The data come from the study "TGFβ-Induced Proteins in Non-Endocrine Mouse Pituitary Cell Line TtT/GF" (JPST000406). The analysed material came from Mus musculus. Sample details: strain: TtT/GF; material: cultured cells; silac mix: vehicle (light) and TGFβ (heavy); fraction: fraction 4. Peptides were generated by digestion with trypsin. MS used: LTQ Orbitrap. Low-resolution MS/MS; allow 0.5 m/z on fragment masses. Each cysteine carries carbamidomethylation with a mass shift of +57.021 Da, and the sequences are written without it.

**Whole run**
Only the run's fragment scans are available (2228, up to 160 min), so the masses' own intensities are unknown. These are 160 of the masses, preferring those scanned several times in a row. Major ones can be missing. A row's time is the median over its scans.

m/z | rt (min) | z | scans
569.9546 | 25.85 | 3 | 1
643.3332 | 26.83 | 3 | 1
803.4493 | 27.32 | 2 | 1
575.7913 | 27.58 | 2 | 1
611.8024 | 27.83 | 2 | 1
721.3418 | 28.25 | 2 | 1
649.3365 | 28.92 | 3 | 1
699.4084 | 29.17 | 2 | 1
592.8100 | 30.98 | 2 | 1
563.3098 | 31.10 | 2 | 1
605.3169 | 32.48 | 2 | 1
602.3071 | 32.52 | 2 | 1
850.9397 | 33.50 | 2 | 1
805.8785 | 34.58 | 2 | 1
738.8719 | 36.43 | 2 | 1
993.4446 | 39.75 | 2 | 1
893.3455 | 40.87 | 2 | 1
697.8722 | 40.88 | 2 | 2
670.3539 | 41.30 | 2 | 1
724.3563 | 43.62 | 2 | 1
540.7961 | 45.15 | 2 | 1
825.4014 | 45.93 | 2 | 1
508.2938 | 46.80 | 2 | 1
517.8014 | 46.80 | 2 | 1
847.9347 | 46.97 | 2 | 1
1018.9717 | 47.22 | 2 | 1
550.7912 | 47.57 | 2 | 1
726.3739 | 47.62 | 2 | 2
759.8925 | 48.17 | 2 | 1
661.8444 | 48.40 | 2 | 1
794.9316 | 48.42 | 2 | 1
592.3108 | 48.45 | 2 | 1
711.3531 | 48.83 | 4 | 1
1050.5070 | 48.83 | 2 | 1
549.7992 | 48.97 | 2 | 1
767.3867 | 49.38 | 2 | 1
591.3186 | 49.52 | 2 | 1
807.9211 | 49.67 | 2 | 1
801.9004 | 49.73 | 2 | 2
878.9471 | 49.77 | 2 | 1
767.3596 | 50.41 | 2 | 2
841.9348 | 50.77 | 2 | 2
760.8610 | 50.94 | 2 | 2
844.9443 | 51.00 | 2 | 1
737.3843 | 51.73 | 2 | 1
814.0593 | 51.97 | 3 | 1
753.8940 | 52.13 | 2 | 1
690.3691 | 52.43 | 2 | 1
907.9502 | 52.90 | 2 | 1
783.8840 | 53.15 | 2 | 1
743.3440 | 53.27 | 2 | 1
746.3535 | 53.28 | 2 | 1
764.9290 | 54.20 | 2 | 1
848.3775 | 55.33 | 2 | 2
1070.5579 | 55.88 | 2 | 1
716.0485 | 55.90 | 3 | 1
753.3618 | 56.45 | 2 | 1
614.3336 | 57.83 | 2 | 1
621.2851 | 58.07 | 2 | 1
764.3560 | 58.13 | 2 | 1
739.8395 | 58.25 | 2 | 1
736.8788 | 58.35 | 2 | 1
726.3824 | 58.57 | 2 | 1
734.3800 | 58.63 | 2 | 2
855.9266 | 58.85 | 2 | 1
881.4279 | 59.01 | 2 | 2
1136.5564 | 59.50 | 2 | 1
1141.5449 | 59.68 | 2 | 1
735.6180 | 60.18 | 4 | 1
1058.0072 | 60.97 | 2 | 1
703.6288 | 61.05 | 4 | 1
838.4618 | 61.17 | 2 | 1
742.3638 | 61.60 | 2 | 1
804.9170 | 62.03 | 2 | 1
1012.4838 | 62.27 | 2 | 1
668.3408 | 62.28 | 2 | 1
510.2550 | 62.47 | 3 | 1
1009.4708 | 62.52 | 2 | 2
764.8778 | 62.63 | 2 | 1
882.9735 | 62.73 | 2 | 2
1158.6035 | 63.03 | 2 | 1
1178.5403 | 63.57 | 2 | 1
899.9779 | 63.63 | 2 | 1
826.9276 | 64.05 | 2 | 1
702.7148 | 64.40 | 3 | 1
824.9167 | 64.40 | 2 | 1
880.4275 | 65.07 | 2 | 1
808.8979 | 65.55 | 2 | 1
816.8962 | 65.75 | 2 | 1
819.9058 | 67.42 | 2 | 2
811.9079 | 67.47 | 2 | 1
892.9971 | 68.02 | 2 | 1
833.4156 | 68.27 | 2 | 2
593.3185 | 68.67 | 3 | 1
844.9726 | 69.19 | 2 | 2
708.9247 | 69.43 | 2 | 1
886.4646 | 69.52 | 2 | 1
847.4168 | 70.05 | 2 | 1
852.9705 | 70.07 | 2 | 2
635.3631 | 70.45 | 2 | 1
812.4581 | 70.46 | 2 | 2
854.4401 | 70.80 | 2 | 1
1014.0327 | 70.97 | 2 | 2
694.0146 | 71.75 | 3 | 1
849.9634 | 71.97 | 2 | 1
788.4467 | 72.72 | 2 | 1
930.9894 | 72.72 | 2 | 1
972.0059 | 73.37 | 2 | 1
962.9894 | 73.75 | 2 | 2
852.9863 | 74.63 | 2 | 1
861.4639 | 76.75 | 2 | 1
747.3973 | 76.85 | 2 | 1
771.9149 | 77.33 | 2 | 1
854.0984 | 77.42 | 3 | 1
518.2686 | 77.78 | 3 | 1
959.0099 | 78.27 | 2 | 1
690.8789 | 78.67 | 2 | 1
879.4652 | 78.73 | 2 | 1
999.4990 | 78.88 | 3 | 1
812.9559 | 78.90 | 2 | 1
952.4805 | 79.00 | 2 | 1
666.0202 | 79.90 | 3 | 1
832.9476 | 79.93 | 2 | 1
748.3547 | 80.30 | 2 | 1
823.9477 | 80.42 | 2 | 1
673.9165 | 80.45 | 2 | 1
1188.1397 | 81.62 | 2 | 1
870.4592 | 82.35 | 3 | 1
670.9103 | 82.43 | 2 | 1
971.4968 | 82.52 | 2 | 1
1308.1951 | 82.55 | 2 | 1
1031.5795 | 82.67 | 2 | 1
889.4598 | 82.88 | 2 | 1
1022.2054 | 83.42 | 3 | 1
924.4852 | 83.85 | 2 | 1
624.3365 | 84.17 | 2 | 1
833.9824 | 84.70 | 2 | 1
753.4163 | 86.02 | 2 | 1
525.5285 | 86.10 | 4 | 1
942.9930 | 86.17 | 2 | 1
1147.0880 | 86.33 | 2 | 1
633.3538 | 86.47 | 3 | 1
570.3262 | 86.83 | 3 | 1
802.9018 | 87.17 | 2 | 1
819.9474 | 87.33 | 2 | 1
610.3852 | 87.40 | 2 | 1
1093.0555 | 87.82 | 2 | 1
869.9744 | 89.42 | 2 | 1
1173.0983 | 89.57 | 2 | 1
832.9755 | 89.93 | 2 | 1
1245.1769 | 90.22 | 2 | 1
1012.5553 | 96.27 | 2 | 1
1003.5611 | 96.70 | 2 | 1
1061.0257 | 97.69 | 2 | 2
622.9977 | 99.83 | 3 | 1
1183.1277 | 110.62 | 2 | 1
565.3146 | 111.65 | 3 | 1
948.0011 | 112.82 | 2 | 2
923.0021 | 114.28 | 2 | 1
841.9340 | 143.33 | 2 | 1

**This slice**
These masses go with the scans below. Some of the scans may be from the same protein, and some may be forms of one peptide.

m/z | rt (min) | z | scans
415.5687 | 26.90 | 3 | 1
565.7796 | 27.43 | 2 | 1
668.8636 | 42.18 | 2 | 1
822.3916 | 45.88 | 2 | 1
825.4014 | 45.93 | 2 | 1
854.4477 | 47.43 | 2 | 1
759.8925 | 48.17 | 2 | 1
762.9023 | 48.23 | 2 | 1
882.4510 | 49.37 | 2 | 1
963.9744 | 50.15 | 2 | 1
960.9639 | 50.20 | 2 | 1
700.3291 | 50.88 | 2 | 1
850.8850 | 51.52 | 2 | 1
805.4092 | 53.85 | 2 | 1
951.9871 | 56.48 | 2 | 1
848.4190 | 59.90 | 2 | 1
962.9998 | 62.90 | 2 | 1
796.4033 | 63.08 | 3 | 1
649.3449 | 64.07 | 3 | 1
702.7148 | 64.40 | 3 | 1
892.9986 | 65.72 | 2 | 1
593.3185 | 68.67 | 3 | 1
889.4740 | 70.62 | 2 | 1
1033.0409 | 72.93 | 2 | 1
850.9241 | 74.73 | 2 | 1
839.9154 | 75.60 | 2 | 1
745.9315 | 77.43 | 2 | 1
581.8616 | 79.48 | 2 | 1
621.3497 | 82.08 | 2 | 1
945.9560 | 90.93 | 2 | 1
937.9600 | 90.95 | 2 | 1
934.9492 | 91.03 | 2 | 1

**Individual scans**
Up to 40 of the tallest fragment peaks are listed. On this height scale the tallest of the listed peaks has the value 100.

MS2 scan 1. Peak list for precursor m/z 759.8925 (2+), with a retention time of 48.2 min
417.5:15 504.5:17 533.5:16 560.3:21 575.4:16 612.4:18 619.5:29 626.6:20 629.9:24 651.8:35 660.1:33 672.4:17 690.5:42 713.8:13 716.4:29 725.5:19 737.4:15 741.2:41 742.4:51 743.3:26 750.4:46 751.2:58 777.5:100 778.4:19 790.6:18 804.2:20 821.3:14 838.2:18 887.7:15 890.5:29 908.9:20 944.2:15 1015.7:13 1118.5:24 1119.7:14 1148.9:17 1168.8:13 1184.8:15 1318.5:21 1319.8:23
Putative IDs:
* TVSLNNLSADEVTR	very high, 99%
Protein: NADH dehydrogenase [ubiquinone] 1 alpha subcomplex subunit 2 (Ndufa2, Q9CQ75)
Annotation:
417.5 15 ?
504.5 17 y4+
533.5 16 ?
560.3 21 ?
575.4 16 ?
612.4 18 b6-NH3+
619.5 29 y5+
626.6 20 ?
629.9 24 ?
651.8 35 ?
660.1 33 y12++
672.4 17 y6-H2O+
690.5 42 y6+
713.8 13 ?
716.4 29 ?
725.5 19 b7-NH3+
737.4 15 ?
741.2 41 ?
742.4 51 b7+
743.3 26 b7+ isotope
750.4 46 ?
751.2 58 precursor-H2O++
777.5 100 y7+
778.4 19 y7+ isotope
790.6 18 ?
804.2 20 ?
821.3 14 ?
838.2 18 ?
887.7 15 ?
890.5 29 y8+
908.9 20 ?
944.2 15 ?
1015.7 13 b10+
1118.5 24 y10+
1119.7 14 ?
1148.9 17 ?
1168.8 13 ?
1184.8 15 ?
1318.5 21 y12+
1319.8 23 ?

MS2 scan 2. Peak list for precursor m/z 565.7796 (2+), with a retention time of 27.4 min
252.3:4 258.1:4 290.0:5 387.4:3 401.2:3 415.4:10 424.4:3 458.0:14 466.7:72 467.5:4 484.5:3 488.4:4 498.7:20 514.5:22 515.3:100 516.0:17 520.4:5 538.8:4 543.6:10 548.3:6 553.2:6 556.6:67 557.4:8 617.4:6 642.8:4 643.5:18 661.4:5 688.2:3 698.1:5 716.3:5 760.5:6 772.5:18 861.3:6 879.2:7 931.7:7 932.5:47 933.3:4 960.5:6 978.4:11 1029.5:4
Putative IDs:
* TPCEEVYVK(+6.02)	very high, 99%
Protein: Filamin-C (Flnc, Q8VHX6)
Annotation:
252.3 4 y2+
258.1 4 ?
290.0 5 ?
387.4 3 ?
401.2 3 ?
415.4 10 y3+
424.4 3 ?
458.0 14 y7-H2O++
466.7 72 y7++
467.5 4 ?
484.5 3 ?
488.4 4 b4+
498.7 20 ?
514.5 22 y4+
515.3 100 y8++
516.0 17 ?
520.4 5 ?
538.8 4 ?
543.6 10 ?
548.3 6 ?
553.2 6 ?
556.6 67 precursor-H2O++
557.4 8 ?
617.4 6 b5+
642.8 4 ?
643.5 18 y5+
661.4 5 ?
688.2 3 ?
698.1 5 ?
716.3 5 b6+
760.5 6 ?
772.5 18 y6+
861.3 6 b7-H2O+
879.2 7 b7+
931.7 7 ?
932.5 47 y7+
933.3 4 y7+ isotope
960.5 6 b8-H2O+
978.4 11 b8+
1029.5 4 y8+

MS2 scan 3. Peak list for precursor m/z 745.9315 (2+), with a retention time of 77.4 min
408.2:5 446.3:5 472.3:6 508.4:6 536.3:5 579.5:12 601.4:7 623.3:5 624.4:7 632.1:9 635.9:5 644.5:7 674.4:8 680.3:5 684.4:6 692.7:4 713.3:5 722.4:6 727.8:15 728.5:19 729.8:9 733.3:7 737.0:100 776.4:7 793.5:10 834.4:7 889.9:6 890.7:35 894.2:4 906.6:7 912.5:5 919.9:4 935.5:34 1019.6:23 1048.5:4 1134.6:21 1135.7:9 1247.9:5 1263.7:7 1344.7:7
Putative IDs:
* SGVLDEPTIATILR(+6.02)	very high, 99%
Protein: Serine/threonine-protein kinase OSR1 (Oxsr1, Q6P9R2)
Annotation:
408.2 5 ?
446.3 5 ?
472.3 6 b5+
508.4 6 y4+
536.3 5 ?
579.5 12 y5+
601.4 7 b6+
623.3 5 ?
624.4 7 y11++
632.1 9 ?
635.9 5 ?
644.5 7 ?
674.4 8 ?
680.3 5 b7-H2O+
684.4 6 ?
692.7 4 y6+
713.3 5 ?
722.4 6 ?
727.8 15 ?
728.5 19 ?
729.8 9 ?
733.3 7 ?
737.0 100 precursor-H2O++
776.4 7 y7-NH3+
793.5 10 y7+
834.4 7 ?
889.9 6 ?
890.7 35 y8+
894.2 4 ?
906.6 7 ?
912.5 5 b9+
919.9 4 ?
935.5 34 ?
1019.6 23 y9+
1048.5 4 ?
1134.6 21 y10+
1135.7 9 y10+ isotope
1247.9 5 y11+
1263.7 7 ?
1344.7 7 ?

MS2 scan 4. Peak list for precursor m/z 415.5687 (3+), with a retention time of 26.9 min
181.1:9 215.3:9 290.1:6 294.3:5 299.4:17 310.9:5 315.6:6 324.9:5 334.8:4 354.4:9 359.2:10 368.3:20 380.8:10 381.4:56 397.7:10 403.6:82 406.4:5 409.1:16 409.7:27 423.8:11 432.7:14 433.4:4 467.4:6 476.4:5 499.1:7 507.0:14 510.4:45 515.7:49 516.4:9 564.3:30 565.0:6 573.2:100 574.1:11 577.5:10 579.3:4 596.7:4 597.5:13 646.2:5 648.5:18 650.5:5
Putative IDs:
* VDK(+6.02)LDASESLR(+6.02)	very high, 99%
Protein: Clathrin heavy chain 1 (Cltc, Q68FD5)
Annotation:
181.1 9 y1+
215.3 9 b2+
290.1 6 ?
294.3 5 y2+
299.4 17 y5++
310.9 5 ?
315.6 6 ?
324.9 5 b6++
334.8 4 y6++
354.4 9 ?
359.2 10 ?
368.3 20 b7++
380.8 10 ?
381.4 56 y3+
397.7 10 ?
403.6 82 ?
406.4 5 ?
409.1 16 ?
409.7 27 precursor-H2O+++
423.8 11 ?
432.7 14 b8++
433.4 4 ?
467.4 6 ?
476.4 5 b9++
499.1 7 ?
507.0 14 y9-H2O++
510.4 45 y4+
515.7 49 y9++
516.4 9 ?
564.3 30 ?
565.0 6 ?
573.2 100 y10++
574.1 11 ?
577.5 10 b5+
579.3 4 ?
596.7 4 ?
597.5 13 y5+
646.2 5 ?
648.5 18 b6+
650.5 5 y6-H2O+

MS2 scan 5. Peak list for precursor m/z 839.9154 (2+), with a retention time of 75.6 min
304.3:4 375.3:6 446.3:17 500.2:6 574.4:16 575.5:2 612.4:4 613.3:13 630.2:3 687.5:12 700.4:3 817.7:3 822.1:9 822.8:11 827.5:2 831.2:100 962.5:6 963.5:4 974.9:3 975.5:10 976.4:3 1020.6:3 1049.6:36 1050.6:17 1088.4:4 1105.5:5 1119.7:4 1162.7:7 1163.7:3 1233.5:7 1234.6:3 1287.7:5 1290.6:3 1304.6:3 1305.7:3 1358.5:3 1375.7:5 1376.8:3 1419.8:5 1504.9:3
Putative IDs:
* QMEQISQFLQAAER	very high, 99%
Protein: Transgelin-2 (Tagln2, Q9WVA4)
Annotation:
304.3 4 y2+
375.3 6 y3+
446.3 17 y4+
500.2 6 b4-NH3+
574.4 16 y5+
575.5 2 y5+ isotope
612.4 4 b5-H2O+
613.3 13 b5-NH3+
630.2 3 b5+
687.5 12 y6+
700.4 3 b6-NH3+
817.7 3 ?
822.1 9 ?
822.8 11 ?
827.5 2 b7-H2O+
831.2 100 precursor-H2O++
962.5 6 y8+
963.5 4 y8+ isotope
974.9 3 ?
975.5 10 b8-NH3+
976.4 3 b8-NH3+ isotope
1020.6 3 ?
1049.6 36 y9+
1050.6 17 y9+ isotope
1088.4 4 ?
1105.5 5 b9+
1119.7 4 ?
1162.7 7 y10+
1163.7 3 y10+ isotope
1233.5 7 b10+
1234.6 3 b10+ isotope
1287.7 5 b11-NH3+
1290.6 3 y11+
1304.6 3 b11+
1305.7 3 b11+ isotope
1358.5 3 ?
1375.7 5 b12+
1376.8 3 b12+ isotope
1419.8 5 y12+
1504.9 3 b13+

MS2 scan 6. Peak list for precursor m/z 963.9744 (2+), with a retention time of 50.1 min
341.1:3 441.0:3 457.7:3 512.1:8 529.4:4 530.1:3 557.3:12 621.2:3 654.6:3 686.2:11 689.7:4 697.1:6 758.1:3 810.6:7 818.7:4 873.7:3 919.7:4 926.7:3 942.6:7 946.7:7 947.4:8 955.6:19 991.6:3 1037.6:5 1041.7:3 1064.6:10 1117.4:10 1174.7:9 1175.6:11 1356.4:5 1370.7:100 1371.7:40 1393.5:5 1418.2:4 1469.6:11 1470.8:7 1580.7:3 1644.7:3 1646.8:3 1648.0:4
Putative IDs:
* QVMVVPVGPTCDEYAQK(+6.02)	high, 90%
Protein: Threonine--tRNA ligase 1, cytoplasmic (Tars1, Q9D0R2)
Annotation:
341.1 3 b3-H2O+
441.0 3 ?
457.7 3 ?
512.1 8 ?
529.4 4 a5+
530.1 3 ?
557.3 12 b5+
621.2 3 ?
654.6 3 b6+
686.2 11 y12++
689.7 4 ?
697.1 6 ?
758.1 3 ?
810.6 7 b8+
818.7 4 ?
873.7 3 ?
919.7 4 ?
926.7 3 ?
942.6 7 ?
946.7 7 ?
947.4 8 ?
955.6 19 ?
991.6 3 b10-NH3+
1037.6 5 ?
1041.7 3 ?
1064.6 10 ?
1117.4 10 y9+
1174.7 9 y10+
1175.6 11 ?
1356.4 5 ?
1370.7 100 y12+
1371.7 40 y12+ isotope
1393.5 5 ?
1418.2 4 ?
1469.6 11 y13+
1470.8 7 y13+ isotope
1580.7 3 ?
1644.7 3 ?
1646.8 3 b15+
1648.0 4 ?

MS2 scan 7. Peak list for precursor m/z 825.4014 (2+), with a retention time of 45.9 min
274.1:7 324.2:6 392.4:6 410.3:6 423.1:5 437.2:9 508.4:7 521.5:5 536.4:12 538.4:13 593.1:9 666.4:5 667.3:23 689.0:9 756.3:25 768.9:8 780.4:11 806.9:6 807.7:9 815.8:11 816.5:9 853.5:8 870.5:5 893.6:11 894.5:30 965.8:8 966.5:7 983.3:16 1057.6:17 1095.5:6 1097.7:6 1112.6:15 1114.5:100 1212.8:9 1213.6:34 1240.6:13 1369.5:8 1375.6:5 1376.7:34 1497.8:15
Putative IDs:
* LCYVGYNIEQEQK(+6.02)	very high, 99%
Protein: Actin-related protein 2 (Actr2, P61161)
Annotation:
274.1 7 b2+
324.2 6 ?
392.4 6 y3-H2O+
410.3 6 y3+
423.1 5 ?
437.2 9 b3+
508.4 7 a4+
521.5 5 ?
536.4 12 b4+
538.4 13 y4+
593.1 9 b5+
666.4 5 ?
667.3 23 y5+
689.0 9 y11++
756.3 25 b6+
768.9 8 y12++
780.4 11 y6+
806.9 6 ?
807.7 9 ?
815.8 11 ?
816.5 9 ?
853.5 8 ?
870.5 5 b7+
893.6 11 ?
894.5 30 y7+
965.8 8 ?
966.5 7 b8-NH3+
983.3 16 ?
1057.6 17 y8+
1095.5 6 b9-NH3+
1097.7 6 y9-NH3+
1112.6 15 b9+
1114.5 100 y9+
1212.8 9 ?
1213.6 34 y10+
1240.6 13 b10+
1369.5 8 ?
1375.6 5 ?
1376.7 34 y11+
1497.8 15 b12+

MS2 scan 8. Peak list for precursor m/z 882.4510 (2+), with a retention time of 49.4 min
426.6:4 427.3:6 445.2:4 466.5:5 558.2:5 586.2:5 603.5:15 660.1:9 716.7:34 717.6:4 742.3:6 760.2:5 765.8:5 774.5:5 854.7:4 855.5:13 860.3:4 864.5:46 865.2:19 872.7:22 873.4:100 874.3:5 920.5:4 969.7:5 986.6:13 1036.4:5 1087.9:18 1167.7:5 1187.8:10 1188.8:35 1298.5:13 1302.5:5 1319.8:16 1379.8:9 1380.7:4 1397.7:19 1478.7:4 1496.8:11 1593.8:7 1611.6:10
Putative IDs:
* ESDIMTTNGVIHVVDK(+6.02)	very high, 99%
Protein: Periostin (Postn, Q62009)
Annotation:
426.6 4 ?
427.3 6 b4-H2O+
445.2 4 b4+
466.5 5 y4+
558.2 5 b5-H2O+
586.2 5 ?
603.5 15 y5+
660.1 9 ?
716.7 34 y6+
717.6 4 y6+ isotope
742.3 6 ?
760.2 5 b7-H2O+
765.8 5 ?
774.5 5 y14++
854.7 4 y8-H2O+
855.5 13 y8-NH3+
860.3 4 ?
864.5 46 a8+
865.2 19 ?
872.7 22 y8+
873.4 100 precursor-H2O++
874.3 5 ?
920.5 4 ?
969.7 5 y9-NH3+
986.6 13 y9+
1036.4 5 ?
1087.9 18 y10+
1167.7 5 ?
1187.8 10 ?
1188.8 35 y11+
1298.5 13 b12+
1302.5 5 ?
1319.8 16 y12+
1379.8 9 b13-H2O+
1380.7 4 ?
1397.7 19 b13+
1478.7 4 b14-H2O+
1496.8 11 b14+
1593.8 7 b15-H2O+
1611.6 10 b15+

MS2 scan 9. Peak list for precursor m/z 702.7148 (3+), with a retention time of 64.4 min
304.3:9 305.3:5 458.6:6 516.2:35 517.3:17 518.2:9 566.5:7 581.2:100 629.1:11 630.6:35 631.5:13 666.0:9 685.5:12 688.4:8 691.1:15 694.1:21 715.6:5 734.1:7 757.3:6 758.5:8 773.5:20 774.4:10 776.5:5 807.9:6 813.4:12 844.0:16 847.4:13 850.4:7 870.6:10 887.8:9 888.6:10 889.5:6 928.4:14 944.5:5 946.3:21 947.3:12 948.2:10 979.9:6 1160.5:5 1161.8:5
Putative IDs:
* LVTFESVAVPLQQGAEQQR(+6.02)	high, 90%
Protein: Protein transport protein Sec31A (Sec31a, Q3UPL0)
Annotation:
304.3 9 ?
305.3 5 ?
458.6 6 ?
516.2 35 ?
517.3 17 ?
518.2 9 ?
566.5 7 ?
581.2 100 y10++
629.1 11 ?
630.6 35 y11++
631.5 13 ?
666.0 9 y12++
685.5 12 ?
688.4 8 ?
691.1 15 ?
694.1 21 y6+
715.6 5 y13++
734.1 7 ?
757.3 6 ?
758.5 8 ?
773.5 20 ?
774.4 10 ?
776.5 5 b7+
807.9 6 ?
813.4 12 ?
844.0 16 ?
847.4 13 b8+
850.4 7 ?
870.6 10 ?
887.8 9 y16-H2O++
888.6 10 ?
889.5 6 ?
928.4 14 b9-H2O+
944.5 5 ?
946.3 21 b9+
947.3 12 ?
948.2 10 ?
979.9 6 ?
1160.5 5 y10+
1161.8 5 ?

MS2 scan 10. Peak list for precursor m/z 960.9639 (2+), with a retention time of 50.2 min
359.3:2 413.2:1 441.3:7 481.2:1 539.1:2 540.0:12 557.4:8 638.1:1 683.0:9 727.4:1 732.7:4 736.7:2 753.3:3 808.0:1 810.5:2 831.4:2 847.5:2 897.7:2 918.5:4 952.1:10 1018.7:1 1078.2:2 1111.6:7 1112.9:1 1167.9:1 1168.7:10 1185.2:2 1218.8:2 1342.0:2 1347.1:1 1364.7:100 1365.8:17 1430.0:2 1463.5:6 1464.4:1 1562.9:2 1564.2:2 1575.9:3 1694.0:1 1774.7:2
Relative to scan 6, the neutral mass is about 6.02 Da lighter. Shared peaks include that scan's b5+ and b8+. Moved by the same mass, divided by the ion's charge: scan 6's y9+ to 1111.6, y12+ to 1364.7, y12++ to 683.0.
Putative IDs:
* QVMVVPVGPTCDEYAQK	very high, 99%
Protein: Threonine--tRNA ligase 1, cytoplasmic (Tars1, Q9D0R2)
Annotation:
359.3 2 b3+
413.2 1 ?
441.3 7 b4-NH3+
481.2 1 ?
539.1 2 ?
540.0 12 b5-NH3+
557.4 8 b5+
638.1 1 ?
683.0 9 y12++
727.4 1 ?
732.7 4 y13++
736.7 2 ?
753.3 3 y6+
808.0 1 ?
810.5 2 b8+
831.4 2 ?
847.5 2 y15++
897.7 2 ?
918.5 4 ?
952.1 10 precursor-H2O++
1018.7 1 ?
1078.2 2 ?
1111.6 7 y9+
1112.9 1 ?
1167.9 1 ?
1168.7 10 b11+ or y10+
1185.2 2 ?
1218.8 2 ?
1342.0 2 ?
1347.1 1 ?
1364.7 100 y12+
1365.8 17 y12+ isotope
1430.0 2 ?
1463.5 6 ?
1464.4 1 ?
1562.9 2 y14+
1564.2 2 ?
1575.9 3 b14+
1694.0 1 ?
1774.7 2 ?

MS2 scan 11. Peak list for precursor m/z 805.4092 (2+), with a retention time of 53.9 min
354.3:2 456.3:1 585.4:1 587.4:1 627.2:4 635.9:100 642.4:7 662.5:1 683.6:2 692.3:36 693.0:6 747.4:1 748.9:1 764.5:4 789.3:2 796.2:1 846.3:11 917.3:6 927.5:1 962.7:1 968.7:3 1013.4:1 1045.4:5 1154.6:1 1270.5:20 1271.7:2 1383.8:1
Putative IDs:
* LLLPQQAGFGECDR(+6.02)	very high, 99%
Protein: Endonuclease domain-containing 1 protein (Endod1, Q8C522)
Annotation:
354.3 2 ?
456.3 1 ?
585.4 1 ?
587.4 1 ?
627.2 4 ?
635.9 100 y11++
642.4 7 y5+
662.5 1 ?
683.6 2 ?
692.3 36 y12++
693.0 6 ?
747.4 1 ?
748.9 1 ?
764.5 4 b7+
789.3 2 y6+
796.2 1 ?
846.3 11 y7+
917.3 6 y8+
927.5 1 ?
962.7 1 ?
968.7 3 b9+
1013.4 1 ?
1045.4 5 y9+
1154.6 1 b11+
1270.5 20 y11+
1271.7 2 ?
1383.8 1 ?

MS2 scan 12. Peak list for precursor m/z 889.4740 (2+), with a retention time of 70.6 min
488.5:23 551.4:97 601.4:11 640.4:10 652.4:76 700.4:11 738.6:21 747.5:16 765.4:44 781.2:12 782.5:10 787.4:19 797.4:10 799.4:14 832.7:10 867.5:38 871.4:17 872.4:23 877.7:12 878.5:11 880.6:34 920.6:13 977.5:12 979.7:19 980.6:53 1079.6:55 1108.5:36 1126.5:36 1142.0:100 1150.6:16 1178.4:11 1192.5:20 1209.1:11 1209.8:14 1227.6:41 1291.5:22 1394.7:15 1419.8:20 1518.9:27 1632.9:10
Putative IDs:
* SLNNQIETLLTPEGSR(+6.02)	high, 90%
Protein: Collagen alpha-2(I) chain (Col1a2, Q01149)
Annotation:
488.5 23 ?
551.4 97 y5+
601.4 11 ?
640.4 10 ?
652.4 76 y6+
700.4 11 ?
738.6 21 ?
747.5 16 ?
765.4 44 y7+
781.2 12 b7-H2O+
782.5 10 ?
787.4 19 ?
797.4 10 ?
799.4 14 b7+
832.7 10 ?
867.5 38 ?
871.4 17 ?
872.4 23 a8+
877.7 12 ?
878.5 11 ?
880.6 34 precursor-H2O++
920.6 13 ?
977.5 12 ?
979.7 19 y9+
980.6 53 ?
1079.6 55 ?
1108.5 36 y10+
1126.5 36 b10+
1142.0 100 ?
1150.6 16 ?
1178.4 11 ?
1192.5 20 ?
1209.1 11 ?
1209.8 14 b11-H2O+
1227.6 41 b11+
1291.5 22 ?
1394.7 15 ?
1419.8 20 ?
1518.9 27 ?
1632.9 10 ?

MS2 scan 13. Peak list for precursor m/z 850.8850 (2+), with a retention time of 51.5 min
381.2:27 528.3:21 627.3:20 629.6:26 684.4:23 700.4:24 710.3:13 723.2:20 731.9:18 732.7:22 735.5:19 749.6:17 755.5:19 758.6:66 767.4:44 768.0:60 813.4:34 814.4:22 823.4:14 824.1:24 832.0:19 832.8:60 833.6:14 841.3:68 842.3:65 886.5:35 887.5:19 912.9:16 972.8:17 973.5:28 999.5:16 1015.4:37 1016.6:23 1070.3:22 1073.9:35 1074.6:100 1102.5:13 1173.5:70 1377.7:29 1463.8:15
Putative IDs:
* CYGFVTMSTAEEATK(+6.02)	very high, 98%
Protein: Scaffold attachment factor B1 (Safb, D3YXK2)
Annotation:
381.2 27 b3+
528.3 21 b4+
627.3 20 b5+
629.6 26 ?
684.4 23 ?
700.4 24 a6+
710.3 13 b6-H2O+
723.2 20 ?
731.9 18 ?
732.7 22 ?
735.5 19 ?
749.6 17 ?
755.5 19 y7+
758.6 66 ?
767.4 44 ?
768.0 60 ?
813.4 34 ?
814.4 22 ?
823.4 14 ?
824.1 24 ?
832.0 19 ?
832.8 60 ?
833.6 14 ?
841.3 68 ?
842.3 65 ?
886.5 35 ?
887.5 19 ?
912.9 16 ?
972.8 17 ?
973.5 28 y9+
999.5 16 ?
1015.4 37 ?
1016.6 23 ?
1070.3 22 ?
1073.9 35 ?
1074.6 100 y10+
1102.5 13 ?
1173.5 70 y11+
1377.7 29 y13+
1463.8 15 ?

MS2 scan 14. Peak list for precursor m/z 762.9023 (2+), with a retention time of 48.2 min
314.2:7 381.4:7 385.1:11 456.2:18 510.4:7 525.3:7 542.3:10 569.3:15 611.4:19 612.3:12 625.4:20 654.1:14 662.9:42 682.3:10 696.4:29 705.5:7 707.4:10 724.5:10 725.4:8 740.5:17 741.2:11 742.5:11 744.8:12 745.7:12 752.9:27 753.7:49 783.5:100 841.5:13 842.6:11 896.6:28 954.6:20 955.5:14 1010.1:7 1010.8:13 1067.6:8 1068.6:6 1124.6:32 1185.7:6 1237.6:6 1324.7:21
Relative to scan 1, the neutral mass is about 6.02 Da heavier. Recurring here: scan 1's b7+. Shifted by that mass: scan 1's y4+ to 510.4, y5+ to 625.4, y6+ to 696.4, y7+ to 783.5, y8+ to 896.6.
Putative IDs:
* TVSLNNLSADEVTR(+6.02)	very high, 99%
Protein: NADH dehydrogenase [ubiquinone] 1 alpha subcomplex subunit 2 (Ndufa2, Q9CQ75)
Annotation:
314.2 7 ?
381.4 7 y3+
385.1 11 ?
456.2 18 ?
510.4 7 y4+
525.3 7 ?
542.3 10 ?
569.3 15 ?
611.4 19 b6-H2O+
612.3 12 ?
625.4 20 y5+
654.1 14 y12-H2O++
662.9 42 y12++
682.3 10 ?
696.4 29 y6+
705.5 7 ?
707.4 10 ?
724.5 10 b7-H2O+
725.4 8 ?
740.5 17 ?
741.2 11 ?
742.5 11 b7+
744.8 12 ?
745.7 12 ?
752.9 27 ?
753.7 49 precursor-H2O++
783.5 100 y7+
841.5 13 ?
842.6 11 ?
896.6 28 y8+
954.6 20 ?
955.5 14 ?
1010.1 7 ?
1010.8 13 ?
1067.6 8 ?
1068.6 6 ?
1124.6 32 y10+
1185.7 6 ?
1237.6 6 y11+
1324.7 21 y12+

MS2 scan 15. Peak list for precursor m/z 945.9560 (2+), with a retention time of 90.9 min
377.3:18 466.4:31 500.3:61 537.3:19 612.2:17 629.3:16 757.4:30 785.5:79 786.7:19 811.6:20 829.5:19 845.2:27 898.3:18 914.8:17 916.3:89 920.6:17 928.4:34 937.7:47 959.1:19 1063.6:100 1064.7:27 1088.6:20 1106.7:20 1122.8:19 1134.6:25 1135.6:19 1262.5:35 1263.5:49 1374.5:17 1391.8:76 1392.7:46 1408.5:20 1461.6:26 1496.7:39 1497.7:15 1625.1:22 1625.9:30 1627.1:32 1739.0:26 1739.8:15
Putative IDs:
* NATNVEQAFMTM(+15.99)AAEIK(+6.02)	very high, 98%
Protein: Ras-related protein Rab-1B (Rab1b, Q9D1G1)
Annotation:
377.3 18 y3-H2O+
466.4 31 y4+
500.3 61 b5+
537.3 19 y5+
612.2 17 b6-NH3+
629.3 16 b6+
757.4 30 b7+
785.5 79 y7+
786.7 19 ?
811.6 20 b8-NH3+
829.5 19 ?
845.2 27 ?
898.3 18 ?
914.8 17 ?
916.3 89 y8+
920.6 17 ?
928.4 34 ?
937.7 47 ?
959.1 19 ?
1063.6 100 y9+
1064.7 27 y9+ isotope
1088.6 20 b10-H2O+
1106.7 20 b10+
1122.8 19 ?
1134.6 25 y10+
1135.6 19 y10+ isotope
1262.5 35 y11+
1263.5 49 ?
1374.5 17 ?
1391.8 76 y12+
1392.7 46 y12+ isotope
1408.5 20 b13-NH3+
1461.6 26 ?
1496.7 39 b14+
1497.7 15 b14+ isotope
1625.1 22 ?
1625.9 30 b15+
1627.1 32 ?
1739.0 26 b16+
1739.8 15 ?

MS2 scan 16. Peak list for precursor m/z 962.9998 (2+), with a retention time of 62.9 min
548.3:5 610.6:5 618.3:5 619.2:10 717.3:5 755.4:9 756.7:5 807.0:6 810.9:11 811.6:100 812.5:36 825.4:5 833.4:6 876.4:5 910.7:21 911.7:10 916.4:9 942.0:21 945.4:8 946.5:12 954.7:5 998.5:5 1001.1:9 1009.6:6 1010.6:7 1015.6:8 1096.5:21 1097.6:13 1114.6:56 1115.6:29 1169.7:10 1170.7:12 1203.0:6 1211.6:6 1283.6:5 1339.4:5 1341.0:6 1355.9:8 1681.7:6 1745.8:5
Putative IDs: no peptide assigned

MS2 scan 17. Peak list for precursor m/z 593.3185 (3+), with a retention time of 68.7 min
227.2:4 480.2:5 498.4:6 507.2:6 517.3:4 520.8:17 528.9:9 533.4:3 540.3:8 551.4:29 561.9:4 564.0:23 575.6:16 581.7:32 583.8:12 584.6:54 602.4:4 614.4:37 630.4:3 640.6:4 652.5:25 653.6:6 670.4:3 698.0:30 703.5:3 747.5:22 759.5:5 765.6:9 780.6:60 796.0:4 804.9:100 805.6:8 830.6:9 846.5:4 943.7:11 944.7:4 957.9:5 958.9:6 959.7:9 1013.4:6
The same neutral mass as scan 12, in a different charge state, but 2 min earlier. Shared peaks include scan 12's y5+, y6+ and y7+.
Putative IDs:
* SLNNQIETLLTPEGSR(+6.02)	high, 90%
Protein: Collagen alpha-2(I) chain (Col1a2, Q01149)
Annotation:
227.2 4 ?
480.2 5 ?
498.4 6 b9-H2O++
507.2 6 ?
517.3 4 ?
520.8 17 ?
528.9 9 ?
533.4 3 y5-H2O+
540.3 8 b5-NH3+
551.4 29 y5+
561.9 4 ?
564.0 23 b10++
575.6 16 ?
581.7 32 ?
583.8 12 ?
584.6 54 ?
602.4 4 y11-H2O++
614.4 37 b11++
630.4 3 ?
640.6 4 ?
652.5 25 y6+
653.6 6 y6+ isotope
670.4 3 b6+
698.0 30 ?
703.5 3 ?
747.5 22 ?
759.5 5 ?
765.6 9 y7+
780.6 60 y14-H2O++
796.0 4 ?
804.9 100 ?
805.6 8 ?
830.6 9 ?
846.5 4 ?
943.7 11 ?
944.7 4 ?
957.9 5 ?
958.9 6 ?
959.7 9 ?
1013.4 6 b9+

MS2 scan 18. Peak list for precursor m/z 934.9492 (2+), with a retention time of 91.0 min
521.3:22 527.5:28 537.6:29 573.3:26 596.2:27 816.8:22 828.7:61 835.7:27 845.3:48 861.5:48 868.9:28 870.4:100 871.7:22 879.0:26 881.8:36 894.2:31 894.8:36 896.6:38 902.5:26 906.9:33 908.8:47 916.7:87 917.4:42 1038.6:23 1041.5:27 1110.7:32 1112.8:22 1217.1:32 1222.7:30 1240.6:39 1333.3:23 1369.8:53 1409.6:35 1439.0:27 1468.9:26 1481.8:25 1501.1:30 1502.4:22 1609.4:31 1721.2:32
Against scan 15, this peptide measures about 22.01 Da lighter. Moved by the same mass: scan 15's y8+ to 894.8, y9+ to 1041.5, y10+ to 1112.8, y11+ to 1240.6, y12+ to 1369.8.
Putative IDs:
* NATNVEQAFMTMAAEIK	very high, 99%
Protein: Ras-related protein Rab-1B (Rab1b, Q9D1G1)
Annotation:
521.3 22 y9++
527.5 28 ?
537.6 29 ?
573.3 26 ?
596.2 27 ?
816.8 22 ?
828.7 61 ?
835.7 27 ?
845.3 48 ?
861.5 48 ?
868.9 28 y16-H2O++
870.4 100 ?
871.7 22 ?
879.0 26 ?
881.8 36 ?
894.2 31 ?
894.8 36 y8+
896.6 38 ?
902.5 26 ?
906.9 33 ?
908.8 47 ?
916.7 87 ?
917.4 42 ?
1038.6 23 ?
1041.5 27 y9+
1110.7 32 ?
1112.8 22 y10+
1217.1 32 ?
1222.7 30 y11-H2O+
1240.6 39 y11+
1333.3 23 ?
1369.8 53 y12+
1409.6 35 b13+
1439.0 27 ?
1468.9 26 y13+
1481.8 25 ?
1501.1 30 ?
1502.4 22 ?
1609.4 31 ?
1721.2 32 ?

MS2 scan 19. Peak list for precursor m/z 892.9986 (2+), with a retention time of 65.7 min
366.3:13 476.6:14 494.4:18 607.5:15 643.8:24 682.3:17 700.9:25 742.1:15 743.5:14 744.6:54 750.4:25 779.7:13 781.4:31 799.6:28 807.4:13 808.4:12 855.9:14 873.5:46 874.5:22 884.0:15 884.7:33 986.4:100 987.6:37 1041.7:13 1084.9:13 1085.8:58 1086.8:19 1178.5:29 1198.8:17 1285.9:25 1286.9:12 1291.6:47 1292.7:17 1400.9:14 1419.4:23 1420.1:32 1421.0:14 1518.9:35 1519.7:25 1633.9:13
Putative IDs:
* GLDVDSLVIEHIQVNK(+6.02)	very high, 99%
Protein: Large ribosomal subunit protein uL22 (Rpl17, Q9CPR4)
Annotation:
366.3 13 y3+
476.6 14 ?
494.4 18 y4+
607.5 15 y5+
643.8 24 y11++
682.3 17 b7-H2O+
700.9 25 y12++
742.1 15 ?
743.5 14 ?
744.6 54 y6+
750.4 25 y13++
779.7 13 ?
781.4 31 b8-H2O+
799.6 28 b8+
807.4 13 ?
808.4 12 ?
855.9 14 ?
873.5 46 y7+
874.5 22 y7+ isotope
884.0 15 precursor-H2O++
884.7 33 ?
986.4 100 y8+
987.6 37 y8+ isotope
1041.7 13 b10+
1084.9 13 ?
1085.8 58 y9+
1086.8 19 y9+ isotope
1178.5 29 b11+
1198.8 17 y10+
1285.9 25 y11+
1286.9 12 y11+ isotope
1291.6 47 b12+
1292.7 17 b12+ isotope
1400.9 14 y12+
1419.4 23 ?
1420.1 32 ?
1421.0 14 ?
1518.9 35 b14+
1519.7 25 b14+ isotope
1633.9 13 ?

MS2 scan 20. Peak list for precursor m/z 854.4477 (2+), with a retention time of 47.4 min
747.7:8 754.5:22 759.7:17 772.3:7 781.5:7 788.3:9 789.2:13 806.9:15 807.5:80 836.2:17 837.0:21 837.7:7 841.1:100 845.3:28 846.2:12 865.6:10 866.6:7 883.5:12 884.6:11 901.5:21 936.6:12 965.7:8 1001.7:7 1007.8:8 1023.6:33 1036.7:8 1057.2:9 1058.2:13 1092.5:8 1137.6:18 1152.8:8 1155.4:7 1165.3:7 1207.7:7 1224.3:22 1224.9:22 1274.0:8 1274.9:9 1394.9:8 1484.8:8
Putative IDs:
* SLLGLSNSEPNGSVEAK(+6.02)	very high, 99%
Protein: Striatin-3 (Strn3, Q9ERG2)
Annotation:
747.7 8 ?
754.5 22 b8-H2O+ or y15++
759.7 17 ?
772.3 7 ?
781.5 7 ?
788.3 9 ?
789.2 13 ?
806.9 15 ?
807.5 80 y8+
836.2 17 ?
837.0 21 ?
837.7 7 ?
841.1 100 ?
845.3 28 precursor-H2O++
846.2 12 ?
865.6 10 ?
866.6 7 ?
883.5 12 b9-H2O+
884.6 11 ?
901.5 21 b9+
936.6 12 y9+
965.7 8 ?
1001.7 7 ?
1007.8 8 ?
1023.6 33 y10+
1036.7 8 ?
1057.2 9 ?
1058.2 13 ?
1092.5 8 ?
1137.6 18 y11+
1152.8 8 b12-NH3+
1155.4 7 ?
1165.3 7 ?
1207.7 7 y12-NH3+
1224.3 22 ?
1224.9 22 ?
1274.0 8 ?
1274.9 9 ?
1394.9 8 y14+
1484.8 8 b15+

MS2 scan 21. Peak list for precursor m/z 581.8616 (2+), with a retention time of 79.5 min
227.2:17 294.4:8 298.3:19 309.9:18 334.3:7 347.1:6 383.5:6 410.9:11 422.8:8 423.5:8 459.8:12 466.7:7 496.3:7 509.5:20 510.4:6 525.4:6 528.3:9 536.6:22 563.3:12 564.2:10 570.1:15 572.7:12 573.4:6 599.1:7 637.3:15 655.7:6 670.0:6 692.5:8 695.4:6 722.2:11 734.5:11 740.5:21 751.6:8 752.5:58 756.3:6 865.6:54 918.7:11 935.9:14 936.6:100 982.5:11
Putative IDs:
* LLALDTLLER(+6.02)	very high, 99%
Protein: tRNA (32-2'-O)-methyltransferase regulator THADA (Thada, A8C756)
Annotation:
227.2 17 b2+
294.4 8 ?
298.3 19 b3+
309.9 18 ?
334.3 7 ?
347.1 6 ?
383.5 6 a4+
410.9 11 ?
422.8 8 ?
423.5 8 y3+
459.8 12 ?
466.7 7 ?
496.3 7 ?
509.5 20 ?
510.4 6 ?
525.4 6 y9++
528.3 9 ?
536.6 22 y4+
563.3 12 ?
564.2 10 ?
570.1 15 ?
572.7 12 precursor-H2O++
573.4 6 ?
599.1 7 ?
637.3 15 y5+
655.7 6 ?
670.0 6 ?
692.5 8 ?
695.4 6 ?
722.2 11 ?
734.5 11 y6-H2O+
740.5 21 b7+
751.6 8 ?
752.5 58 y6+
756.3 6 ?
865.6 54 y7+
918.7 11 ?
935.9 14 ?
936.6 100 y8+
982.5 11 b9+

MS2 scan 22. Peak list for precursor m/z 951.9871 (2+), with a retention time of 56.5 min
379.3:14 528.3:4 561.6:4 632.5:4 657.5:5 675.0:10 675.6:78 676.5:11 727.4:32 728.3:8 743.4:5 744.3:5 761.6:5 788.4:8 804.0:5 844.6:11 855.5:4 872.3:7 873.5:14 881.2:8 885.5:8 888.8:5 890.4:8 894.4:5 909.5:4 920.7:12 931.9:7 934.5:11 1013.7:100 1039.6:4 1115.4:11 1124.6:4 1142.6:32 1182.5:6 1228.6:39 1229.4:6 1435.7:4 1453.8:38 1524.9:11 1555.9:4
Putative IDs:
* SQSFPDVEPQLPQAPTR(+6.02)	very high, 99%
Protein: Tensin-1 (Tns1, E9Q0S6)
Annotation:
379.3 14 y3+
528.3 4 ?
561.6 4 ?
632.5 4 ?
657.5 5 y6-H2O+
675.0 10 ?
675.6 78 y6+
676.5 11 y6+ isotope
727.4 32 y13++
728.3 8 ?
743.4 5 b7-H2O+
744.3 5 ?
761.6 5 b7+
788.4 8 y7+
804.0 5 ?
844.6 11 y15++
855.5 4 ?
872.3 7 b8-H2O+
873.5 14 b8-NH3+
881.2 8 ?
885.5 8 ?
888.8 5 ?
890.4 8 b8+
894.4 5 ?
909.5 4 ?
920.7 12 ?
931.9 7 ?
934.5 11 ?
1013.7 100 y9+
1039.6 4 ?
1115.4 11 b10+
1124.6 4 y10-H2O+
1142.6 32 y10+
1182.5 6 ?
1228.6 39 b11+
1229.4 6 b11+ isotope
1435.7 4 ?
1453.8 38 y13+
1524.9 11 b14+
1555.9 4 ?

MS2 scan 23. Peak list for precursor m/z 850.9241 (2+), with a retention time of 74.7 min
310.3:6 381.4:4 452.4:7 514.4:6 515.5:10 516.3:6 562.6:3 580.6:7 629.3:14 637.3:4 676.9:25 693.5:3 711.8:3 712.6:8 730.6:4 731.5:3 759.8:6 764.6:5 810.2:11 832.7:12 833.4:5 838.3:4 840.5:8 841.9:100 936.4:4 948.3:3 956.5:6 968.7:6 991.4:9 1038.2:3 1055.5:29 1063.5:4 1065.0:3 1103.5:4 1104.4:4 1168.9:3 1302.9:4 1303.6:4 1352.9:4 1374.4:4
Putative IDs:
* QM(+15.99)EQISQFLQAAER(+6.02)	very high, 99%
Protein: Transgelin-2 (Tagln2, Q9WVA4)
Annotation:
310.3 6 y2+
381.4 4 y3+
452.4 7 y4+
514.4 6 ?
515.5 10 b4-H2O+
516.3 6 ?
562.6 3 ?
580.6 7 y5+
629.3 14 b5-NH3+
637.3 4 ?
676.9 25 ?
693.5 3 y6+
711.8 3 ?
712.6 8 ?
730.6 4 ?
731.5 3 ?
759.8 6 ?
764.6 5 ?
810.2 11 ?
832.7 12 ?
833.4 5 ?
838.3 4 ?
840.5 8 y7+
841.9 100 precursor-H2O++
936.4 4 ?
948.3 3 ?
956.5 6 ?
968.7 6 y8+
991.4 9 b8-NH3+
1038.2 3 ?
1055.5 29 y9+
1063.5 4 ?
1065.0 3 ?
1103.5 4 b9-H2O+
1104.4 4 ?
1168.9 3 y10+
1302.9 4 ?
1303.6 4 b11-NH3+
1352.9 4 ?
1374.4 4 ?

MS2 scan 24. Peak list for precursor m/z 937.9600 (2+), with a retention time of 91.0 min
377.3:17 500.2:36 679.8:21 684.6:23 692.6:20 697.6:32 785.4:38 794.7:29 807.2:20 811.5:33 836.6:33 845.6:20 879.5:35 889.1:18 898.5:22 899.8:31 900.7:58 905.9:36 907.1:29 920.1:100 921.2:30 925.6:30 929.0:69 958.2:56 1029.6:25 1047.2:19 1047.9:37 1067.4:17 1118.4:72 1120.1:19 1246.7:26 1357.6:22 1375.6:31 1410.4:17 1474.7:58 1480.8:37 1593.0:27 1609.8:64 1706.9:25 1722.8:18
Against scan 18, the neutral mass is about 6.02 Da heavier. Shifted by that mass: that scan's y8+ to 900.7, y10+ to 1118.4, y11+ to 1246.7, y12+ to 1375.6, y13+ to 1474.7.
Putative IDs:
* NATNVEQAFMTMAAEIK(+6.02)	very high, 99%
Protein: Ras-related protein Rab-1B (Rab1b, Q9D1G1)
Annotation:
377.3 17 y3-H2O+
500.2 36 b5+
679.8 21 ?
684.6 23 ?
692.6 20 ?
697.6 32 ?
785.4 38 ?
794.7 29 y14++
807.2 20 ?
811.5 33 ?
836.6 33 ?
845.6 20 y15++
879.5 35 ?
889.1 18 ?
898.5 22 ?
899.8 31 ?
900.7 58 y8+
905.9 36 ?
907.1 29 ?
920.1 100 ?
921.2 30 ?
925.6 30 ?
929.0 69 precursor-H2O++
958.2 56 ?
1029.6 25 y9-H2O+
1047.2 19 ?
1047.9 37 ?
1067.4 17 ?
1118.4 72 y10+
1120.1 19 ?
1246.7 26 y11+
1357.6 22 y12-H2O+
1375.6 31 y12+
1410.4 17 ?
1474.7 58 y13+
1480.8 37 b14+
1593.0 27 ?
1609.8 64 b15+
1706.9 25 ?
1722.8 18 b16+

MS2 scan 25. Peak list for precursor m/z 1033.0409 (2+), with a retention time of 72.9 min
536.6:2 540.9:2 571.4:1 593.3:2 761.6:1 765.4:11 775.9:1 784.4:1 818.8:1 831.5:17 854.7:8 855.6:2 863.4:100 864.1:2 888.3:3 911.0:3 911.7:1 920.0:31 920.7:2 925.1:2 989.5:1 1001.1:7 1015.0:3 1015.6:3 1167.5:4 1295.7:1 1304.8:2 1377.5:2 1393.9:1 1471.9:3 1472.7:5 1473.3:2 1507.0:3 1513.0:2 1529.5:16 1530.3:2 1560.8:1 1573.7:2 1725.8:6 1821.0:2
Putative IDs:
* LILPVGPAGGNQM(+15.99)LEQYDK(+6.02)	very high, 99%
Protein: Protein-L-isoaspartate(D-aspartate) O-methyltransferase (Pcmt1, P23506)
Annotation:
536.6 2 ?
540.9 2 ?
571.4 1 ?
593.3 2 ?
761.6 1 ?
765.4 11 y14++
775.9 1 ?
784.4 1 ?
818.8 1 ?
831.5 17 ?
854.7 8 y16-H2O++
855.6 2 ?
863.4 100 y16++
864.1 2 ?
888.3 3 ?
911.0 3 y17-H2O++
911.7 1 ?
920.0 31 y17++
920.7 2 ?
925.1 2 ?
989.5 1 ?
1001.1 7 ?
1015.0 3 ?
1015.6 3 ?
1167.5 4 ?
1295.7 1 ?
1304.8 2 ?
1377.5 2 ?
1393.9 1 ?
1471.9 3 ?
1472.7 5 y13+
1473.3 2 ?
1507.0 3 b15+
1513.0 2 ?
1529.5 16 y14+
1530.3 2 ?
1560.8 1 ?
1573.7 2 ?
1725.8 6 y16+
1821.0 2 ?

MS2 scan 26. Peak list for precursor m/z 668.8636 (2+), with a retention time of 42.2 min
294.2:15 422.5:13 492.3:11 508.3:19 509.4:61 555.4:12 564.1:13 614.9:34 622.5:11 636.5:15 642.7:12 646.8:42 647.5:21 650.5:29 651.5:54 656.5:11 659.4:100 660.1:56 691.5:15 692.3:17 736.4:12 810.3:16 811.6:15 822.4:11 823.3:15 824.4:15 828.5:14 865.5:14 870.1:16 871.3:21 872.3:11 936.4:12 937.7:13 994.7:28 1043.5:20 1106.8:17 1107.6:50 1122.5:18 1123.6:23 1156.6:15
Putative IDs:
* TQLEENISQLR(+6.02)	very high, 99%
Protein: MICOS complex subunit Mic26 (Apoo, Q9DCZ4)
Annotation:
294.2 15 y2+
422.5 13 ?
492.3 11 y4-NH3+
508.3 19 ?
509.4 61 y4+
555.4 12 ?
564.1 13 ?
614.9 34 ?
622.5 11 y5+
636.5 15 ?
642.7 12 ?
646.8 42 ?
647.5 21 ?
650.5 29 ?
651.5 54 ?
656.5 11 ?
659.4 100 precursor-H2O++
660.1 56 ?
691.5 15 ?
692.3 17 ?
736.4 12 y6+
810.3 16 ?
811.6 15 ?
822.4 11 ?
823.3 15 ?
824.4 15 ?
828.5 14 b7+
865.5 14 y7+
870.1 16 ?
871.3 21 ?
872.3 11 ?
936.4 12 ?
937.7 13 ?
994.7 28 ?
1043.5 20 b9+
1106.8 17 ?
1107.6 50 y9+
1122.5 18 ?
1123.6 23 ?
1156.6 15 b10+

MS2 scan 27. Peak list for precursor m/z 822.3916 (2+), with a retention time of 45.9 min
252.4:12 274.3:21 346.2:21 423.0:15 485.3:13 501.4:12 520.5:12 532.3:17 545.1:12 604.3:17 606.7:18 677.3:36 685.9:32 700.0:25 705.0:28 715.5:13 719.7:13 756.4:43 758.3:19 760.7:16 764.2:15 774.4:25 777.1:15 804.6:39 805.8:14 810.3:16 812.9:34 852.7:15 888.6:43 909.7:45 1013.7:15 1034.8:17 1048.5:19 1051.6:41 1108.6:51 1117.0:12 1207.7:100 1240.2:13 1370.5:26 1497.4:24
Compared with scan 7, this peptide measures about 6.02 Da lighter. The peaks in common include scan 7's b2+ and b6+. Shifted by that mass: scan 7's y4+ to 532.3, y6+ to 774.4, y7+ to 888.6, y8+ to 1051.6, y9+ to 1108.6.
Putative IDs:
* LCYVGYNIEQEQK	very high, 99%
Protein: Actin-related protein 2 (Actr2, P61161)
Annotation:
252.4 12 ?
274.3 21 b2+
346.2 21 ?
423.0 15 ?
485.3 13 ?
501.4 12 ?
520.5 12 ?
532.3 17 y4+
545.1 12 ?
604.3 17 y10++
606.7 18 ?
677.3 36 ?
685.9 32 y11++
700.0 25 ?
705.0 28 ?
715.5 13 ?
719.7 13 ?
756.4 43 b6+
758.3 19 ?
760.7 16 ?
764.2 15 ?
774.4 25 y6+
777.1 15 ?
804.6 39 ?
805.8 14 ?
810.3 16 ?
812.9 34 ?
852.7 15 ?
888.6 43 y7+
909.7 45 ?
1013.7 15 ?
1034.8 17 ?
1048.5 19 ?
1051.6 41 y8+
1108.6 51 y9+
1117.0 12 ?
1207.7 100 y10+
1240.2 13 ?
1370.5 26 y11+
1497.4 24 ?

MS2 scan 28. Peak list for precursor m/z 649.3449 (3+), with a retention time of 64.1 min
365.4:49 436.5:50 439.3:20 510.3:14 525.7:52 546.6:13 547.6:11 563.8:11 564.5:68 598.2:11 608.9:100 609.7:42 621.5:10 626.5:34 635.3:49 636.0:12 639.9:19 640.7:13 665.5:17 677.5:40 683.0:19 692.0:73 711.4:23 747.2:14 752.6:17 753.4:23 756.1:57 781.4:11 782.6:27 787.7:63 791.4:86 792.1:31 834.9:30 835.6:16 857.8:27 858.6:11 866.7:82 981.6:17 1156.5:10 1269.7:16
Putative IDs:
* TLDSWR(+6.02)DEFLIQASPR(+6.02)	high, 90%
Protein: Ras-related protein Rab-7a (Rab7a, P51150)
Annotation:
365.4 49 y3+
436.5 50 y4+
439.3 20 ?
510.3 14 ?
525.7 52 ?
546.6 13 y5-H2O+
547.6 11 ?
563.8 11 ?
564.5 68 y5+
598.2 11 ?
608.9 100 ?
609.7 42 ?
621.5 10 ?
626.5 34 b10-H2O++
635.3 49 b10++
636.0 12 ?
639.9 19 ?
640.7 13 ?
665.5 17 ?
677.5 40 y6+
683.0 19 b11-H2O++
692.0 73 b11++
711.4 23 ?
747.2 14 b12-H2O++
752.6 17 ?
753.4 23 ?
756.1 57 b12++
781.4 11 ?
782.6 27 b13-H2O++
787.7 63 ?
791.4 86 b13++
792.1 31 ?
834.9 30 b14++
835.6 16 ?
857.8 27 ?
858.6 11 ?
866.7 82 y14++
981.6 17 ?
1156.5 10 b9+
1269.7 16 b10+

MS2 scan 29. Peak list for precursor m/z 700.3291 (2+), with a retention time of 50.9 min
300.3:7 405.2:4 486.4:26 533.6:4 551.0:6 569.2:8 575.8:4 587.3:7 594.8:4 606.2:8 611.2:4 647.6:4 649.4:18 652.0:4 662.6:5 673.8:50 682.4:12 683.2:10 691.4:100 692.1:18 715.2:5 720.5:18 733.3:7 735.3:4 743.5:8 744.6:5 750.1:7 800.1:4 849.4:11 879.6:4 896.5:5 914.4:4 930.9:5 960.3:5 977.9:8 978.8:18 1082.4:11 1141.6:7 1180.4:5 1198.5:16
Putative IDs:
* SNGYEEAYSVFK(+6.02)	very high, 99%
Protein: Platelet-activating factor acetylhydrolase IB subunit beta (Pafah1b1, P63005)
Annotation:
300.3 7 y2+
405.2 4 b4-NH3+
486.4 26 y4+
533.6 4 ?
551.0 6 ?
569.2 8 ?
575.8 4 ?
587.3 7 ?
594.8 4 ?
606.2 8 ?
611.2 4 ?
647.6 4 ?
649.4 18 y5+
652.0 4 ?
662.6 5 ?
673.8 50 ?
682.4 12 ?
683.2 10 ?
691.4 100 precursor-H2O++
692.1 18 ?
715.2 5 ?
720.5 18 y6+
733.3 7 b7-H2O+
735.3 4 ?
743.5 8 ?
744.6 5 ?
750.1 7 ?
800.1 4 ?
849.4 11 y7+
879.6 4 ?
896.5 5 b8-H2O+
914.4 4 b8+
930.9 5 ?
960.3 5 ?
977.9 8 ?
978.8 18 ?
1082.4 11 b10-H2O+
1141.6 7 y9+
1180.4 5 ?
1198.5 16 y10+

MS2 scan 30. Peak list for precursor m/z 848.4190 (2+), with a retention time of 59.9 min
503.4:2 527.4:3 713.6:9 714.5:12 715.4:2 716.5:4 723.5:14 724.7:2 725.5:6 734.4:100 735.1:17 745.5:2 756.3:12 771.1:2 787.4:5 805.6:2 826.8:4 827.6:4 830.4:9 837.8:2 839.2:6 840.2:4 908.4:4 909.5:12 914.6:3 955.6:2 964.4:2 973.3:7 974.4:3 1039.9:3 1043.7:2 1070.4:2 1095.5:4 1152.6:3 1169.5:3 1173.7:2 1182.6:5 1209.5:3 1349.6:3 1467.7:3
Putative IDs:
* VEPSTSWWPVSSAEK(+6.02)	very high, 99%
Protein: Integrin alpha-7 (Itga7, Q61738)
Annotation:
503.4 2 ?
527.4 3 y5+
713.6 9 ?
714.5 12 ?
715.4 2 ?
716.5 4 ?
723.5 14 y7+
724.7 2 y7+ isotope
725.5 6 ?
734.4 100 y13++
735.1 17 ?
745.5 2 ?
756.3 12 ?
771.1 2 ?
787.4 5 b7+
805.6 2 ?
826.8 4 ?
827.6 4 ?
830.4 9 ?
837.8 2 ?
839.2 6 ?
840.2 4 ?
908.4 4 ?
909.5 12 y8+
914.6 3 ?
955.6 2 b8-H2O+
964.4 2 ?
973.3 7 b8+
974.4 3 b8+ isotope
1039.9 3 ?
1043.7 2 ?
1070.4 2 ?
1095.5 4 y9+
1152.6 3 ?
1169.5 3 b10+
1173.7 2 ?
1182.6 5 y10+
1209.5 3 ?
1349.6 3 ?
1467.7 3 y13+

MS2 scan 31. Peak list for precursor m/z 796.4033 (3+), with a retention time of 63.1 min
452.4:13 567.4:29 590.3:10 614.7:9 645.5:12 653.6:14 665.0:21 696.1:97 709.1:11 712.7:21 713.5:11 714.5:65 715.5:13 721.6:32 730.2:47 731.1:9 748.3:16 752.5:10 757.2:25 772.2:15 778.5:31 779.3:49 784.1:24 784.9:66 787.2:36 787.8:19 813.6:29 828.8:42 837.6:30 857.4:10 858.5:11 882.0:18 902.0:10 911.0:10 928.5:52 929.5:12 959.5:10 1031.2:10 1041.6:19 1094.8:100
Putative IDs:
* QAPQTVHLPSGETLDVFDAAER(+6.02)	high, 90%
Protein: Cytoplasmic aconitate hydratase (Aco1, P28271)
Annotation:
452.4 13 y4+
567.4 29 y5+
590.3 10 ?
614.7 9 ?
645.5 12 ?
653.6 14 ?
665.0 21 y12++ or b13-H2O++
696.1 97 ?
709.1 11 ?
712.7 21 ?
713.5 11 ?
714.5 65 y6+
715.5 13 y6+ isotope
721.6 32 b14-H2O++
730.2 47 y20+++ or b14++
731.1 9 ?
748.3 16 ?
752.5 10 ?
757.2 25 y14++
772.2 15 ?
778.5 31 ?
779.3 49 ?
784.1 24 ?
784.9 66 ?
787.2 36 ?
787.8 19 ?
813.6 29 y15++ or y7+
828.8 42 ?
837.6 30 b16++
857.4 10 ?
858.5 11 b8-NH3+
882.0 18 y16++
902.0 10 b17-H2O++
911.0 10 b17++
928.5 52 y8+
929.5 12 y8+ isotope
959.5 10 b18-H2O++
1031.2 10 ?
1041.6 19 y9+
1094.8 100 y20++

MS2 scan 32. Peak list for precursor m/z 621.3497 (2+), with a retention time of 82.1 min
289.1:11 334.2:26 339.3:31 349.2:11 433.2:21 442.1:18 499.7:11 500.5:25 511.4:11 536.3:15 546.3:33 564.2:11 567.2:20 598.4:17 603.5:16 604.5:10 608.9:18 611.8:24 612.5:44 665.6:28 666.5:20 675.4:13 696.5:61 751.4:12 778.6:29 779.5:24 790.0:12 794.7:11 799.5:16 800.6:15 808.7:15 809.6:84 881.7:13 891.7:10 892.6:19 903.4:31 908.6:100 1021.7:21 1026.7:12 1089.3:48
Putative IDs:
* GYIVIEDLWK(+6.02)	very high, 99%
Protein: MICOS complex subunit Mic26 (Apoo, Q9DCZ4)
Annotation:
289.1 11 ?
334.2 26 b3+
339.3 31 y2+
349.2 11 ?
433.2 21 b4+
442.1 18 ?
499.7 11 ?
500.5 25 ?
511.4 11 y8++
536.3 15 ?
546.3 33 b5+
564.2 11 ?
567.2 20 y4+
598.4 17 ?
603.5 16 ?
604.5 10 ?
608.9 18 ?
611.8 24 ?
612.5 44 precursor-H2O++
665.6 28 ?
666.5 20 ?
675.4 13 b6+
696.5 61 y5+
751.4 12 ?
778.6 29 ?
779.5 24 ?
790.0 12 ?
794.7 11 ?
799.5 16 ?
800.6 15 ?
808.7 15 ?
809.6 84 y6+
881.7 13 ?
891.7 10 ?
892.6 19 ?
903.4 31 b8+
908.6 100 y7+
1021.7 21 y8+
1026.7 12 ?
1089.3 48 b9+

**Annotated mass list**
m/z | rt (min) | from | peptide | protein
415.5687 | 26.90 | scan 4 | VDK(+6.02)LDASESLR(+6.02) | Cltc
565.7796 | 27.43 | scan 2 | TPCEEVYVK(+6.02) | Flnc
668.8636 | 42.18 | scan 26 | TQLEENISQLR(+6.02) | Apoo
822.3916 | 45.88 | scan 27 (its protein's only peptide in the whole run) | LCYVGYNIEQEQK | Actr2 (rests on one peptide)
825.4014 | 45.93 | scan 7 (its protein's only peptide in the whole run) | LCYVGYNIEQEQK(+6.02) | Actr2 (rests on one peptide)
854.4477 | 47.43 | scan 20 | SLLGLSNSEPNGSVEAK(+6.02) | Strn3
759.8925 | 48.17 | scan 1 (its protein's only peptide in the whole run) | TVSLNNLSADEVTR | Ndufa2 (rests on one peptide)
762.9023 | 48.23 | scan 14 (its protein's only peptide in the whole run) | TVSLNNLSADEVTR(+6.02) | Ndufa2 (rests on one peptide)
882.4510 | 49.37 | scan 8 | ESDIMTTNGVIHVVDK(+6.02) | Postn
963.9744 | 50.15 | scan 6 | QVMVVPVGPTCDEYAQK(+6.02) | Tars1
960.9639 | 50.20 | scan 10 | QVMVVPVGPTCDEYAQK | Tars1
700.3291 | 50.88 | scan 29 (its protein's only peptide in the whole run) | SNGYEEAYSVFK(+6.02) | Pafah1b1 (rests on one peptide)
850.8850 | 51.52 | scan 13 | CYGFVTMSTAEEATK(+6.02) | Safb
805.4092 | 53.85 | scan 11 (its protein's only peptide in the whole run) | LLLPQQAGFGECDR(+6.02) | Endod1 (rests on one peptide)
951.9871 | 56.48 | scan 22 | SQSFPDVEPQLPQAPTR(+6.02) | Tns1
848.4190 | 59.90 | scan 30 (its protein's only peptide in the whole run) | VEPSTSWWPVSSAEK(+6.02) | Itga7 (rests on one peptide)
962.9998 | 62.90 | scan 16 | unknown | -
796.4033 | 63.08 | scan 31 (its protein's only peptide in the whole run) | QAPQTVHLPSGETLDVFDAAER(+6.02) | Aco1 (rests on one peptide)
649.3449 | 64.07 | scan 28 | TLDSWR(+6.02)DEFLIQASPR(+6.02) | Rab7a
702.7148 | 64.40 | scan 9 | LVTFESVAVPLQQGAEQQR(+6.02) | Sec31a
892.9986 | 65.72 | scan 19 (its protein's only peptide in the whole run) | GLDVDSLVIEHIQVNK(+6.02) | Rpl17 (rests on one peptide)
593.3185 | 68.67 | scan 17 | SLNNQIETLLTPEGSR(+6.02) | Col1a2
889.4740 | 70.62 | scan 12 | SLNNQIETLLTPEGSR(+6.02) | Col1a2
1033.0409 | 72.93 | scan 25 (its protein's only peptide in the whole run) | LILPVGPAGGNQM(+15.99)LEQYDK(+6.02) | Pcmt1 (rests on one peptide)
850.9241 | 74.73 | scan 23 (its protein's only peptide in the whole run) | QM(+15.99)EQISQFLQAAER(+6.02) | Tagln2 (rests on one peptide)
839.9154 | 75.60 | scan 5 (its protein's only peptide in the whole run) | QMEQISQFLQAAER | Tagln2 (rests on one peptide)
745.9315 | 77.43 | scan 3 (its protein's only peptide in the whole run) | SGVLDEPTIATILR(+6.02) | Oxsr1 (rests on one peptide)
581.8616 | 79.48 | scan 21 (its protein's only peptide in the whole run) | LLALDTLLER(+6.02) | Thada (rests on one peptide)
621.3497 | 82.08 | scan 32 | GYIVIEDLWK(+6.02) | Apoo
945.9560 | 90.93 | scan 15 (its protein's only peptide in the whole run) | NATNVEQAFMTM(+15.99)AAEIK(+6.02) | Rab1b (rests on one peptide)
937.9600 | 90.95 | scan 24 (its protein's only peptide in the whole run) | NATNVEQAFMTMAAEIK(+6.02) | Rab1b (rests on one peptide)
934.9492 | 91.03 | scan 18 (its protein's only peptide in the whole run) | NATNVEQAFMTMAAEIK | Rab1b (rests on one peptide)

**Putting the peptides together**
- Scans 26 and 32: 2 peptides of MICOS complex subunit Mic26 (Apoo, Q9DCZ4). These scans cover residues 58-68 and 173-182 of its 198 residues.